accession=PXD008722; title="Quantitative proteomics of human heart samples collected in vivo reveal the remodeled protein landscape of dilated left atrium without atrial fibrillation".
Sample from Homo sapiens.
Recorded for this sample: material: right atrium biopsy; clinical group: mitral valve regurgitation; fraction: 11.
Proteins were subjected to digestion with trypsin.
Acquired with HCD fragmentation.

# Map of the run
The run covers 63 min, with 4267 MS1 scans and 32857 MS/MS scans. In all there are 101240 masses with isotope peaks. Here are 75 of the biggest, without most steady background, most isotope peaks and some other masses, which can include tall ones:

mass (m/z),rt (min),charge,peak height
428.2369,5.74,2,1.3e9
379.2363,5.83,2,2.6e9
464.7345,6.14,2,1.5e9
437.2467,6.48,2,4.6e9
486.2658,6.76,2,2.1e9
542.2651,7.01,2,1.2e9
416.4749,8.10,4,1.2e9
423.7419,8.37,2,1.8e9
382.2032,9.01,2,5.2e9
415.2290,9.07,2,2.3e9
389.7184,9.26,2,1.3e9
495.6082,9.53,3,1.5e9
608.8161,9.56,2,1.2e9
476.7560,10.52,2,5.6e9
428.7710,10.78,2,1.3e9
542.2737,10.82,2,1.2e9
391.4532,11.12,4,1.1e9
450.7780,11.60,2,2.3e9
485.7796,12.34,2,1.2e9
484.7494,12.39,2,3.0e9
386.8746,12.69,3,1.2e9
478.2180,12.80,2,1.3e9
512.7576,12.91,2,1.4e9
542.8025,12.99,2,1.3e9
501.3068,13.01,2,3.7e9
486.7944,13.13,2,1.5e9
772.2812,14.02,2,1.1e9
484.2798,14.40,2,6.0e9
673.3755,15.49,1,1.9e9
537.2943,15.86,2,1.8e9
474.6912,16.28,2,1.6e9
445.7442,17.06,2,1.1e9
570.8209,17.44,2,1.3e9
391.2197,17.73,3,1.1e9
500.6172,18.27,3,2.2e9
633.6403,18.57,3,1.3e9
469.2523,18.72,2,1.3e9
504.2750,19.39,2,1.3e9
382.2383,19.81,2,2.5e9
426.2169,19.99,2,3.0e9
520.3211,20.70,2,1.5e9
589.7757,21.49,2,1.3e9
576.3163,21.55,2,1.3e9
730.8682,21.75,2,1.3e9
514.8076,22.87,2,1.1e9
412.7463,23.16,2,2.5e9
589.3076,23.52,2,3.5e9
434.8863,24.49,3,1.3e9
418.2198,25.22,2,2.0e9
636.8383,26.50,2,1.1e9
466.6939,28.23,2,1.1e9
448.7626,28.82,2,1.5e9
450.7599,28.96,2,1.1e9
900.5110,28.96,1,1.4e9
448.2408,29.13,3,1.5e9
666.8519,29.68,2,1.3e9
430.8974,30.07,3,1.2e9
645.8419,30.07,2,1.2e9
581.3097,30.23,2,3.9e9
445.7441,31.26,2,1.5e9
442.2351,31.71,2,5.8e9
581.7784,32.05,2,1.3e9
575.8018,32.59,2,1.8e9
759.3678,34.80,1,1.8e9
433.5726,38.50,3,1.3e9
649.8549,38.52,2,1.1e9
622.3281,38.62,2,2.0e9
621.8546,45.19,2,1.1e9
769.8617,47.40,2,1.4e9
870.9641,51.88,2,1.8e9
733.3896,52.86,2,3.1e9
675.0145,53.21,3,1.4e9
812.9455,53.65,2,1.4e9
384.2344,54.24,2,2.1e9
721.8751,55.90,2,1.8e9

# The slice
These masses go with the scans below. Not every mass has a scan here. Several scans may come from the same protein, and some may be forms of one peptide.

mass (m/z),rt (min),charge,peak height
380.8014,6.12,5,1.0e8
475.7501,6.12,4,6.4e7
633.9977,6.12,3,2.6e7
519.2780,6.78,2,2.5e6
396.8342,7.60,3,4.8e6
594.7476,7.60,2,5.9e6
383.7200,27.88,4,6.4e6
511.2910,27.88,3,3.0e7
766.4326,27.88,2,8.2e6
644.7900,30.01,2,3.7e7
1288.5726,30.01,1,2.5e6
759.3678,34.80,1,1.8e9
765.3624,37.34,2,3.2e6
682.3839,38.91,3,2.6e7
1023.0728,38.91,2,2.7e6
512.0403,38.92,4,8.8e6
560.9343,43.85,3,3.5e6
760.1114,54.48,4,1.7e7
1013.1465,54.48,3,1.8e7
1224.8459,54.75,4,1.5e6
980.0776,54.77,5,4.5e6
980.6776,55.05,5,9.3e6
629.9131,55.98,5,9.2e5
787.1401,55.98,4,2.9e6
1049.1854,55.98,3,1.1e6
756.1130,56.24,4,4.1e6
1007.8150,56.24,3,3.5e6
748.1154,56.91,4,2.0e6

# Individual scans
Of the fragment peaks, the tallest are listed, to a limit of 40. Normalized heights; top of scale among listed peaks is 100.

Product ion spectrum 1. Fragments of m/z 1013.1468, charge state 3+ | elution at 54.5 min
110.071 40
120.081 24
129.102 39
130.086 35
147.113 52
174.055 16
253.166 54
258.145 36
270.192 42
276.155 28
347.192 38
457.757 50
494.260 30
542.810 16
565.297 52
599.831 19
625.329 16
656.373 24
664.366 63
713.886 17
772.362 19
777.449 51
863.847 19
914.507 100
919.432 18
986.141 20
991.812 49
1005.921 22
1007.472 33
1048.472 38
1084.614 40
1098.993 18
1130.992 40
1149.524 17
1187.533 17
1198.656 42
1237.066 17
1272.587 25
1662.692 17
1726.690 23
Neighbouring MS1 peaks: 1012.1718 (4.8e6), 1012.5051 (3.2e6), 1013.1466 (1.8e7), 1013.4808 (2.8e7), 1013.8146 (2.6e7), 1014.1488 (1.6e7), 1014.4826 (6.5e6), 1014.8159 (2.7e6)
Top hit: LRPEEM[Oxidation]FETW[Dioxidation]EDDLNGIHIVAFAEK
Conf.: fairly confident
Protein: Calsequestrin-2 (CASQ2, O14958)
Assignments: 110.071 imm H, 120.081 imm F, 129.102 y1-H2O, 130.086 y1-NH3, 147.113 y1, 253.166 b2-NH3, 258.145 y2-H2O, 270.192 b2, 276.155 y2, 347.192 y3, 457.757 y8^2, 494.260 y4, 542.810 y10^2, 565.297 y5, 599.831 y11^2, 625.329 b5, 656.373 y12^2, 664.366 y6, 713.886 y13^2, 772.362 b6, 777.449 y7, 863.847 b13^2, 914.507 y8, 919.432 b7, 991.812 parent-CH4SO^3, 1005.921 b16^2, 1007.472 parent-NH3^3, 1048.472 b8, 1084.614 y10, 1130.992 b18^2, 1149.524 b9, 1187.533 b19^2, 1198.656 y11, 1237.066 b20^2, 1272.587 b21^2, 1662.692 b13-CH4SO, 1726.690 b13

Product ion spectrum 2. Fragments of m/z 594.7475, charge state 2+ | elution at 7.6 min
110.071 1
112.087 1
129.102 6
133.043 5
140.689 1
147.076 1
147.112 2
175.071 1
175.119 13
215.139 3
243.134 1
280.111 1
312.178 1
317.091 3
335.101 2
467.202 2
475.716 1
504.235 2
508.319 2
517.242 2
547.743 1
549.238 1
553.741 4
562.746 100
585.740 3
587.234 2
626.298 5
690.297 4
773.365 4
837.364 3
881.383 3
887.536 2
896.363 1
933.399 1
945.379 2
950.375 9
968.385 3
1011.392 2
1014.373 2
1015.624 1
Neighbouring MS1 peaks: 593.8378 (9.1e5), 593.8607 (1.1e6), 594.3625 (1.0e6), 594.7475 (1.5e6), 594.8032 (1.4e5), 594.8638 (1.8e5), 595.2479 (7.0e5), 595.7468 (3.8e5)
Top hit: SSC[Carbamidomethyl]FGGRM[Oxidation]DR
Conf.: fairly confident
Protein: Natriuretic peptides A (NPPA, P01160)
Assignments: 112.087 imm R-NH3, 133.043 imm C(cam), 147.076 a2, 175.071 b2, 175.119 y1, 317.091 b3-H2O, 335.101 b3, 562.746 parent-CH4SO^2, 585.740 parent-H2O^2, 690.297 y6-NH3, 837.364 y7-NH3, 950.375 b9-CH4SO, 1014.373 b9

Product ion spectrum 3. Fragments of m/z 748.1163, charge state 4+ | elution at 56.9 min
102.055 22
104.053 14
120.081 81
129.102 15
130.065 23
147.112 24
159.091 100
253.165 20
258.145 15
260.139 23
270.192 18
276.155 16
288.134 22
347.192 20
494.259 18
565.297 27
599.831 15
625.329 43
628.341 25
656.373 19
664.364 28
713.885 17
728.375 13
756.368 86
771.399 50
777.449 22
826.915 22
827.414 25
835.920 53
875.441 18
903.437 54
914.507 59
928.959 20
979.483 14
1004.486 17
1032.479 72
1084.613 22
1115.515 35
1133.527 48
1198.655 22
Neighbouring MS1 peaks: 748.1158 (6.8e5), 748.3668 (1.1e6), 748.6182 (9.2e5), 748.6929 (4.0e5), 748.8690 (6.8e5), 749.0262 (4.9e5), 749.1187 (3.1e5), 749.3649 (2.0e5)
Against scan 1, the neutral mass is about 47.98 Da lighter. Shared peaks include scan 1's y6, y7, y8, y10, y11, y11^2, y12^2 and y13^2.
Top hit: LRPEEMFETWEDDLNGIHIVAFAEK
Conf.: confident
Protein: Calsequestrin-2 (CASQ2, O14958)
Assignments: 102.055 imm E, 104.053 imm M, 120.081 imm F, 129.102 y1-H2O, 147.112 y1, 159.091 imm W, 253.165 b2-NH3, 258.145 y2-H2O, 260.139 internal TW-CO, 270.192 b2, 276.155 y2, 288.134 internal TW, 347.192 y3, 494.259 y4, 565.297 y5, 599.831 y11^2, 625.329 b5, 656.373 y12^2, 664.364 y6, 713.885 y13^2, 728.375 a6, 756.368 b6, 771.399 y14^2, 777.449 y7, 826.915 y15-H2O^2, 827.414 y15-NH3^2, 835.920 y15^2, 875.441 a7, 903.437 b7, 914.507 y8, 928.959 y16^2, 979.483 y17^2, 1004.486 a8, 1032.479 b8, 1084.613 y10, 1115.515 b9-H2O, 1133.527 b9, 1198.655 y11

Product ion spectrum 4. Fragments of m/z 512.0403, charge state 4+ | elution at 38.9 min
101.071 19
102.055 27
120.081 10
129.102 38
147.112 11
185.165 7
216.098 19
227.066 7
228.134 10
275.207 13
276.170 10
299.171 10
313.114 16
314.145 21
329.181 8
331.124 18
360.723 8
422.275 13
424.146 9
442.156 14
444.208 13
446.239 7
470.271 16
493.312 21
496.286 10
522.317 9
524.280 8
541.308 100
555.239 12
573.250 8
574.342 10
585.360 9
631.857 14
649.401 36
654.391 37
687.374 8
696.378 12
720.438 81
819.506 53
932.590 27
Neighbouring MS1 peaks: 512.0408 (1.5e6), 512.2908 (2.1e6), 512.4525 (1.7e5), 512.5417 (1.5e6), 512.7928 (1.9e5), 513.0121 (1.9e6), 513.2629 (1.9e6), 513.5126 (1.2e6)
Top hit: KVQGGALEDSQLVAGVAFKK
Conf.: confident
Protein: T-complex protein 1 subunit eta (CCT7, Q99832)
Assignments: 101.071 imm Q, 102.055 imm E, 120.081 imm F, 129.102 y1-H2O, 147.112 y1, 216.098 internal SQ, 228.134 internal VQ, 275.207 y2, 276.170 internal FK, 299.171 internal GGAL, 313.114 internal DSQ-H2O, 314.145 internal QGGA, 329.181 internal SQL, 331.124 internal DSQ, 360.723 y7^2, 422.275 y3, 444.208 internal DSQL, 470.271 b5, 493.312 y4, 522.317 y10-NH3^2, 524.280 b6-NH3, 541.308 b6, 574.342 y11^2, 631.857 y12^2, 649.401 y6, 654.391 b7, 687.374 y13-H2O^2, 696.378 y13^2, 720.438 y7, 819.506 y8, 932.590 y9

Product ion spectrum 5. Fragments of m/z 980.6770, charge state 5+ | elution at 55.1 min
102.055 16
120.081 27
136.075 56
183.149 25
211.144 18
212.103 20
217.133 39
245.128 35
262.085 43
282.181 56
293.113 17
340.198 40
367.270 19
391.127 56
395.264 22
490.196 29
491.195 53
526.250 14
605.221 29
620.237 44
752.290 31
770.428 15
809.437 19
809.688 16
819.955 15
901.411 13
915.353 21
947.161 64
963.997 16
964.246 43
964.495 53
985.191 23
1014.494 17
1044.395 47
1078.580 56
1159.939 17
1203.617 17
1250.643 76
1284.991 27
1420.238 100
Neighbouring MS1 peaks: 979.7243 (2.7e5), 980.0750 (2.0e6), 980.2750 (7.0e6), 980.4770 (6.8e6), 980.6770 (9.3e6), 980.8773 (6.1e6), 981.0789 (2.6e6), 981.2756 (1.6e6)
Top hit: M[Oxidation]NEVDFYEPFMDEPIAIPNKPYTEEELVEFVKEHQRPTLR via the M+3 peak
Conf.: fairly confident
Protein: Calsequestrin-2 (CASQ2, O14958)
Assignments: 102.055 imm E, 120.081 imm F, 136.075 imm Y, 183.149 internal PI-CO, 211.144 internal PI, 212.103 internal PN, 217.133 internal PF-CO, 245.128 internal PF, 262.085 b2, 282.181 internal PIA, 293.113 internal YE, 340.198 internal PNK, 391.127 b3, 395.264 internal PIAI, 490.196 b4, 491.195 internal PFMD, 605.221 b5, 620.237 internal PFMDE, 752.290 b6, 770.428 y12^2, 819.955 y13^2, 915.353 b7, 947.161 y23^3, 1044.395 b8, 1078.580 y27^3, 1159.939 y29^3, 1203.617 y30^3, 1250.643 y20^2, 1284.991 y32^3, 1420.238 y23^2

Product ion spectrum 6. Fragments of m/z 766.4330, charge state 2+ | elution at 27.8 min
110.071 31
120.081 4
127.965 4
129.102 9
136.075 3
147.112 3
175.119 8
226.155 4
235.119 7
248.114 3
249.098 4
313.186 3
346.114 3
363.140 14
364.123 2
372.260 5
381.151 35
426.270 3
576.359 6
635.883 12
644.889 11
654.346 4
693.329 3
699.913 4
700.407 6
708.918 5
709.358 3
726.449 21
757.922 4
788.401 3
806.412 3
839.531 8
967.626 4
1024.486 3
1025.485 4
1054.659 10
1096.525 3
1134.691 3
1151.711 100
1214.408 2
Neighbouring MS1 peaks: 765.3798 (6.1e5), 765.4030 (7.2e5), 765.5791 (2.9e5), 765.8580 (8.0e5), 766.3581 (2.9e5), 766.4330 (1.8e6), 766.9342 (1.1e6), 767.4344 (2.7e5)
Top hit: DQHPSKIPVIIER
Conf.: confident
Protein: Microtubule-associated protein 1 light chain 3 alpha (MAP1LC3A, Q9H492)
Assignments: 110.071 imm H, 175.119 y1, 235.119 internal HP, 313.186 internal PSK, 363.140 b3-H2O, 364.123 b3-NH3, 381.151 b3, 426.270 internal PSKI, 576.359 y10^2, 635.883 y11-H2O^2, 644.889 y11^2, 693.329 b6, 699.913 y12-H2O^2, 700.407 y12-NH3^2, 708.918 y12^2, 726.449 y6, 757.922 parent-NH3^2, 788.401 b7-H2O, 806.412 b7, 839.531 y7, 967.626 y8, 1054.659 y9, 1134.691 y10-NH3, 1151.711 y10

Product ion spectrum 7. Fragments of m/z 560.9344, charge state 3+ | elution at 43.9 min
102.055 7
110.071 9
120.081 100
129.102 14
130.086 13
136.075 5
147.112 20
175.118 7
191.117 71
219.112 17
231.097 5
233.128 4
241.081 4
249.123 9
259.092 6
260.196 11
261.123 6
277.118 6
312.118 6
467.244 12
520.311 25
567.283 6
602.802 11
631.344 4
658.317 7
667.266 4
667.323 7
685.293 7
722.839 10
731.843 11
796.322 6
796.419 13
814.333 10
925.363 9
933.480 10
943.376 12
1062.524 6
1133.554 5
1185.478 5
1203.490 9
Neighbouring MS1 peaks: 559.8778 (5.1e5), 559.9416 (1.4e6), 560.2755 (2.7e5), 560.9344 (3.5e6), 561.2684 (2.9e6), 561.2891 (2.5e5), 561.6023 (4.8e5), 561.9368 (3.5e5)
Top hit: AFEEAAEHFQ[Deamidated]PYIK
Conf.: fairly confident
Protein: Calsequestrin-2 (CASQ2, O14958)
Assignments: 102.055 imm E, 110.071 imm H, 120.081 imm F, 129.102 y1-H2O, 130.086 y1-NH3, 136.075 imm Y, 147.112 y1, 191.117 a2, 219.112 b2, 231.097 internal EE-CO, 233.128 internal PY-CO, 241.081 internal EE-H2O, 249.123 internal FE-CO, 259.092 internal EE, 260.196 y2, 261.123 internal PY, 277.118 internal FE, 467.244 y7^2, 520.311 y4, 567.283 y9^2, 602.802 y10^2, 658.317 y11-H2O^2, 667.323 y11^2, 722.839 y12-H2O^2, 731.843 y12^2, 796.419 y6, 933.480 y7, 1062.524 y8, 1133.554 y9

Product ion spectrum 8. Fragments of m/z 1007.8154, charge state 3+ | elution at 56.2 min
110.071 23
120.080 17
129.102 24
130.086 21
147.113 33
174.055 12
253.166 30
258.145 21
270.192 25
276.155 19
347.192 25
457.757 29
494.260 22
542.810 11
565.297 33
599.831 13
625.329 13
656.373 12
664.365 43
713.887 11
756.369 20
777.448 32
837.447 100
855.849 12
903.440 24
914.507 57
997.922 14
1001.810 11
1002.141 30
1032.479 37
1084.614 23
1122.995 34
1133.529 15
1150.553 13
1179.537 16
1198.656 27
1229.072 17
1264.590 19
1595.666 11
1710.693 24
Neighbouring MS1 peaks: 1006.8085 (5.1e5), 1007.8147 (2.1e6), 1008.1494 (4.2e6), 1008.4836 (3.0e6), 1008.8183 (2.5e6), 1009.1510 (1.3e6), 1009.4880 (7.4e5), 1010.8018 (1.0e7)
Relative to scan 1, this peptide measures about 15.99 Da lighter. The peaks in common include scan 1's y8, y8^2, y10, y10^2, y11, y11^2, y12^2 and y13^2. Moved by the same mass: that scan's b6 to 756.369, b7 to 903.440, b8 to 1032.479, b9 to 1133.529, b13 to 1710.693.
Top hit: LRPEEMFETW[Dioxidation]EDDLNGIHIVAFAEK
Conf.: fairly confident
Protein: Calsequestrin-2 (CASQ2, O14958)
Assignments: 110.071 imm H, 120.080 imm F, 129.102 y1-H2O, 130.086 y1-NH3, 147.113 y1, 253.166 b2-NH3, 258.145 y2-H2O, 270.192 b2, 276.155 y2, 347.192 y3, 457.757 y8^2, 494.260 y4, 542.810 y10^2, 565.297 y5, 599.831 y11^2, 625.329 b5, 656.373 y12^2, 664.365 y6, 713.887 y13^2, 756.369 b6, 777.448 y7, 855.849 b13^2, 903.440 b7, 914.507 y8, 997.922 b16^2, 1001.810 parent-H2O^3, 1002.141 parent-NH3^3, 1032.479 b8, 1084.614 y10, 1122.995 b18^2, 1133.529 b9, 1179.537 b19^2, 1198.656 y11, 1229.072 b20^2, 1264.590 b21^2, 1595.666 b12, 1710.693 b13

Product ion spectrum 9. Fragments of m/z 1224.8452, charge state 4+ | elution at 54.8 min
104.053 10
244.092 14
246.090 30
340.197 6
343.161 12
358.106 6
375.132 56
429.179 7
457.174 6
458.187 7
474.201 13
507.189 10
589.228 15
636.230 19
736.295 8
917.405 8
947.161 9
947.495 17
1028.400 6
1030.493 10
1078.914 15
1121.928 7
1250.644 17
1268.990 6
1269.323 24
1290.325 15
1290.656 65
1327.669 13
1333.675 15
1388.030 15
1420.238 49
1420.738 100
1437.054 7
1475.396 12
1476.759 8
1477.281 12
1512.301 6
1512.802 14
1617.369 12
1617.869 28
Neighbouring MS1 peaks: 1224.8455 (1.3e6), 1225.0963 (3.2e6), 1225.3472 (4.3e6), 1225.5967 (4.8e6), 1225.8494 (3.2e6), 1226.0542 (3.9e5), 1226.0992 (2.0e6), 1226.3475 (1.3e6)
Top hit: MNEVDFYEPFM[Oxidation]DEPIAIPNKPYTEEELVEFVKEHQRPTLR
Conf.: fairly confident
Protein: Calsequestrin-2 (CASQ2, O14958)
Assignments: 104.053 imm M, 246.090 b2, 340.197 internal PNK, 343.161 internal NEV, 358.106 b3-NH3, 375.132 b3, 457.174 b4-NH3, 458.187 internal NEVD, 474.201 b4, 507.189 internal PFM[Oxidation]D, 589.228 b5, 636.230 internal PFM[Oxidation]DE, 736.295 b6, 947.161 y23^3, 947.495 y23^3 M+1, 1028.400 b8, 1250.644 y20^2, 1290.325 y32^3, 1290.656 y32^3 M+1, 1420.238 y23^2, 1420.738 y23^2 M+1, 1512.301 y25^2, 1512.802 y25^2 M+1, 1617.369 y27^2, 1617.869 y27^2 M+1

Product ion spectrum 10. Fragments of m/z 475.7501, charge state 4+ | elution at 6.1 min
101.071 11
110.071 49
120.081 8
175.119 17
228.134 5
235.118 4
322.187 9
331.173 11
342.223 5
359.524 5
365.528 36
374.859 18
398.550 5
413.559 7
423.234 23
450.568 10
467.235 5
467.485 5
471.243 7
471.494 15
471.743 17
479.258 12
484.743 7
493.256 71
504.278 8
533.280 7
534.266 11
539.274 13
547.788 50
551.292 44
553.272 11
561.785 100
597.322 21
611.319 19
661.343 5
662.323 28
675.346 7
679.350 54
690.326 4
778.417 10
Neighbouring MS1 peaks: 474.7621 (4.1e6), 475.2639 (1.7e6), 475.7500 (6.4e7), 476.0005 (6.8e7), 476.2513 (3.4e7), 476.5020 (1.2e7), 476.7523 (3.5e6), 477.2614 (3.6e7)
Top hit: ARRHPHTEHVQQTFR
Conf.: confident
Protein: Heat shock protein beta-7 (HSPB7, Q9UBY9)
Assignments: 101.071 imm Q, 110.071 imm H, 120.081 imm F, 175.119 y1, 228.134 internal VQ, 235.118 internal HP, 322.187 y2, 331.173 y5-H2O^2, 374.859 b9^3, 423.234 y3, 450.568 b11^3, 471.243 parent-H2O^4, 471.494 parent-NH3^4, 471.743 parent-NH3^4 M+1, 484.743 b8-NH3^2, 493.256 b8^2, 504.278 b4-NH3, 533.280 y4-H2O, 534.266 y4-NH3, 551.292 y4, 553.272 b9-NH3^2, 561.785 b9^2, 611.319 b10^2, 661.343 y5-H2O, 662.323 y5-NH3, 675.346 b11^2, 679.350 y5, 778.417 y6

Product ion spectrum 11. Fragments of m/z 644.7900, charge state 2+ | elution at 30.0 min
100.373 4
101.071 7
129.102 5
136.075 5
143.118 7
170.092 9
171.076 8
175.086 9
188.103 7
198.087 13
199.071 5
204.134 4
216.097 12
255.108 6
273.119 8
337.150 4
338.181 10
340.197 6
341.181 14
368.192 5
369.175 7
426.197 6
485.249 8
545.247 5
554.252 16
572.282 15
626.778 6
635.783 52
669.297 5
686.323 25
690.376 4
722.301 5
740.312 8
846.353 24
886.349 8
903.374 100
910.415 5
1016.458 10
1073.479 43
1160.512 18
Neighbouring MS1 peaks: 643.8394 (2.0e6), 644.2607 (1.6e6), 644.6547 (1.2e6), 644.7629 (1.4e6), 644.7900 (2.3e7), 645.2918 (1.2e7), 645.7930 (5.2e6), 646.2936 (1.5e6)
Top hit: QSGLGC[Carbamidomethyl]NSFRY
Conf.: confident
Protein: Natriuretic peptides A (NPPA, P01160)
Assignments: 101.071 a1, 136.075 imm Y, 188.103 a2, 198.087 b2-H2O, 199.071 b2-NH3, 216.097 b2, 255.108 b3-H2O, 273.119 b3, 338.181 y2, 368.192 b4-H2O, 369.175 b4-NH3, 426.197 b5-NH3, 485.249 y3, 545.247 b10-H2O^2, 554.252 b10^2, 572.282 y4, 635.783 parent-H2O^2, 669.297 y5-NH3, 686.323 y5, 846.353 y6, 886.349 y7-NH3, 903.374 y7, 1016.458 y8, 1073.479 y9, 1160.512 y10

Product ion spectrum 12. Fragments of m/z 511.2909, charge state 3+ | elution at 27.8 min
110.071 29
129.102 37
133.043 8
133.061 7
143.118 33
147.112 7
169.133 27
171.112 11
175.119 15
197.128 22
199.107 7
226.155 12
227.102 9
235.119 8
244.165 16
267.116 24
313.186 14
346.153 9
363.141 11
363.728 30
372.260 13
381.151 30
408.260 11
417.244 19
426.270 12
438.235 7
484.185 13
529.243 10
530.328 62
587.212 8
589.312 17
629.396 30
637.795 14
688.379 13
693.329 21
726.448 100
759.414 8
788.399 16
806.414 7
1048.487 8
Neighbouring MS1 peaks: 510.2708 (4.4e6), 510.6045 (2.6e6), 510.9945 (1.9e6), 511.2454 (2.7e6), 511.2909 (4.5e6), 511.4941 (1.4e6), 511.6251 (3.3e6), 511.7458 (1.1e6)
Same neutral mass as scan 6, at another charge and at about the same time. The peaks in common include that scan's b3, b6, b7, y1 and y6.
Top hit: DQHPSKIPVIIER
Conf.: confident
Protein: Microtubule-associated protein 1 light chain 3 alpha (MAP1LC3A, Q9H492)
Assignments: 110.071 imm H, 169.133 internal PV-CO, 175.119 y1, 197.128 internal PV, 235.119 internal HP, 313.186 internal PSK, 363.141 b3-H2O, 363.728 y6^2, 381.151 b3, 417.244 y3, 426.270 internal PSKI, 530.328 y4, 629.396 y5, 693.329 b6, 726.448 y6, 788.399 b7-H2O, 806.414 b7

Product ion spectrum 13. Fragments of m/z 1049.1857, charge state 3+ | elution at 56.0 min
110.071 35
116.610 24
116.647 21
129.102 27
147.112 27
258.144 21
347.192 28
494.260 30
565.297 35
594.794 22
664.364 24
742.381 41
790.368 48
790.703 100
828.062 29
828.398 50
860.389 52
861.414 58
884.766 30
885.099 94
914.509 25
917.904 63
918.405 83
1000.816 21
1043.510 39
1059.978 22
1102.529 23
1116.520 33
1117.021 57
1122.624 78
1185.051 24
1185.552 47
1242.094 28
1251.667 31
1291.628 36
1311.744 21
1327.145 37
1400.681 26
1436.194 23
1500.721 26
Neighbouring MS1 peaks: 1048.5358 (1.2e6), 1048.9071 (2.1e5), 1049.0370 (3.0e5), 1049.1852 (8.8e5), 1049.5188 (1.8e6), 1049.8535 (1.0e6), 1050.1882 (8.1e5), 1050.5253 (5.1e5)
Against scan 3, the neutral mass is about 156.10 Da heavier. Shared peaks include scan 3's y1, y3, y4, y5, y6 and y8.
Top hit: RLRPEEMFETWEDDLNGIHIVAFAEK
Conf.: fairly confident
Protein: Calsequestrin-2 (CASQ2, O14958)
Assignments: 110.071 imm H, 129.102 y1-H2O, 147.112 y1, 258.144 y2-H2O, 347.192 y3, 494.260 y4, 565.297 y5, 594.794 b9^2, 664.364 y6, 860.389 b13^2, 914.509 y8, 917.904 b14^2, 918.405 b14^2 M+1, 1043.510 parent-NH3^3, 1059.978 b17^2, 1116.520 b18^2, 1117.021 b18^2 M+1, 1185.051 b19^2, 1185.552 b19^2 M+1, 1311.744 y12

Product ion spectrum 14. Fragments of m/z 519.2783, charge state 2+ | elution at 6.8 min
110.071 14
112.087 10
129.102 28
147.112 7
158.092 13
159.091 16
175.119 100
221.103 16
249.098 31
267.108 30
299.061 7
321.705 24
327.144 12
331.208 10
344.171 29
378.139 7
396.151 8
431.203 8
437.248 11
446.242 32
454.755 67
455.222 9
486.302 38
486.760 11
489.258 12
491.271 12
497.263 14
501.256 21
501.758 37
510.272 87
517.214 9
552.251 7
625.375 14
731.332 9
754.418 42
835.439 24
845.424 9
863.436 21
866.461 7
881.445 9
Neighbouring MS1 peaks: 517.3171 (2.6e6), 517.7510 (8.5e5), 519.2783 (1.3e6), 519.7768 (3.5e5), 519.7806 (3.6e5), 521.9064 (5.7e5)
Top hit: EHQ[Deamidated]RPTLR
Conf.: confident
Protein: Calsequestrin-2 (CASQ2, O14958)
Assignments: 110.071 imm H, 112.087 imm R-NH3, 158.092 y1-NH3, 175.119 y1, 249.098 b2-H2O, 267.108 b2, 321.705 y5^2, 378.139 b3-H2O, 396.151 b3, 446.242 y7-NH3^2, 454.755 y7^2, 486.302 y4, 510.272 parent-H2O^2, 552.251 b4, 625.375 y5-NH3, 754.418 y6-NH3, 835.439 a7, 845.424 b7-H2O, 863.436 b7

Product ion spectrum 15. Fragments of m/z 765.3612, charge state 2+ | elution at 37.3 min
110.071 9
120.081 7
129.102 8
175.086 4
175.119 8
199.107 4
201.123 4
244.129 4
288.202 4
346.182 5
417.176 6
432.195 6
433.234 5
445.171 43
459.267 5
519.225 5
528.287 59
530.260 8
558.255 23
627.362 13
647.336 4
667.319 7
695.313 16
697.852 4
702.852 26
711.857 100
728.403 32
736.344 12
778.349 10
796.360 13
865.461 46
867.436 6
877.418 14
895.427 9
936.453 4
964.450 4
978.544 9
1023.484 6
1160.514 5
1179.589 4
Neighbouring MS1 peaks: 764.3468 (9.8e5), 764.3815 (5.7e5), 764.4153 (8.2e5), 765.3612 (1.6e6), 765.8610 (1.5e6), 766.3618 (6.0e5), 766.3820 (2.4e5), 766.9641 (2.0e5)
Top hit: IGAQSGLGC[Carbamidomethyl]NSFRY
Conf.: tentative
Protein: Natriuretic peptides A (NPPA, P01160), if the peptide is right
Assignments: 120.081 imm F, 1160.514 y10

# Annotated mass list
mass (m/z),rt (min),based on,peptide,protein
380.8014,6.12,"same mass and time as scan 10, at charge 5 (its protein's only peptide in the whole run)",ARRHPHTEHVQQTFR,HSPB7 (rests on one peptide)
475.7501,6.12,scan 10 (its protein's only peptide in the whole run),ARRHPHTEHVQQTFR,HSPB7 (rests on one peptide)
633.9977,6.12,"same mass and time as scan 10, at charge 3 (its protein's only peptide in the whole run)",ARRHPHTEHVQQTFR,HSPB7 (rests on one peptide)
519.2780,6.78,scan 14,EHQ[Deamidated]RPTLR,CASQ2
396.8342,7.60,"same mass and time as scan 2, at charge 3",SSC[Carbamidomethyl]FGGRM[Oxidation]DR,NPPA
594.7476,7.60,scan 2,SSC[Carbamidomethyl]FGGRM[Oxidation]DR,NPPA
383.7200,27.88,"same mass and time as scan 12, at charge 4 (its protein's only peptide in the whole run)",DQHPSKIPVIIER,MAP1LC3A (rests on one peptide)
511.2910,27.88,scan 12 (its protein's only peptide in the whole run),DQHPSKIPVIIER,MAP1LC3A (rests on one peptide)
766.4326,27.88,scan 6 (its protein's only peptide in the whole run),DQHPSKIPVIIER,MAP1LC3A (rests on one peptide)
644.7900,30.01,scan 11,QSGLGC[Carbamidomethyl]NSFRY,NPPA
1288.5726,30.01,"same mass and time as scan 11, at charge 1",QSGLGC[Carbamidomethyl]NSFRY,NPPA
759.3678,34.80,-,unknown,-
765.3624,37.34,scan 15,IGAQSGLGC[Carbamidomethyl]NSFRY (uncertain),"NPPA, if the peptide is right"
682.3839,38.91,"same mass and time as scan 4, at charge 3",KVQGGALEDSQLVAGVAFKK,CCT7
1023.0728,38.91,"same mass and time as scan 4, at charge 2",KVQGGALEDSQLVAGVAFKK,CCT7
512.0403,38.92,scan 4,KVQGGALEDSQLVAGVAFKK,CCT7
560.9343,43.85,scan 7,AFEEAAEHFQ[Deamidated]PYIK,CASQ2
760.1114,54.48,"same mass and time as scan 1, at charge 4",LRPEEM[Oxidation]FETW[Dioxidation]EDDLNGIHIVAFAEK,CASQ2
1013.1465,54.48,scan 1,LRPEEM[Oxidation]FETW[Dioxidation]EDDLNGIHIVAFAEK,CASQ2
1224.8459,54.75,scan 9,MNEVDFYEPFM[Oxidation]DEPIAIPNKPYTEEELVEFVKEHQRPTLR,CASQ2
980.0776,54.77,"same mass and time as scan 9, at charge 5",MNEVDFYEPFM[Oxidation]DEPIAIPNKPYTEEELVEFVKEHQRPTLR,CASQ2
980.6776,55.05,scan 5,M[Oxidation]NEVDFYEPFMDEPIAIPNKPYTEEELVEFVKEHQRPTLR via the M+3 peak,CASQ2
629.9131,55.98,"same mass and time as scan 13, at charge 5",RLRPEEMFETWEDDLNGIHIVAFAEK,CASQ2
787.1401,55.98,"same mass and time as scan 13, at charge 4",RLRPEEMFETWEDDLNGIHIVAFAEK,CASQ2
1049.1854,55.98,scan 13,RLRPEEMFETWEDDLNGIHIVAFAEK,CASQ2
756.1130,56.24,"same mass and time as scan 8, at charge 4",LRPEEMFETW[Dioxidation]EDDLNGIHIVAFAEK,CASQ2
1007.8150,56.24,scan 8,LRPEEMFETW[Dioxidation]EDDLNGIHIVAFAEK,CASQ2
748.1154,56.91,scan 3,LRPEEMFETWEDDLNGIHIVAFAEK,CASQ2

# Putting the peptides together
- Scans 1, 3, 5, 7, 8, 9, 13 and 14: 5 peptides of Calsequestrin-2 (CASQ2, O14958). These scans cover residues 181-194 and 211-276 of its 399 residues.
- Scans 2 and 11: 2 peptides of Natriuretic peptides A (NPPA, P01160). These scans cover residues 128-137 and 141-151 of its 151 residues. Scan 15 may belong here too.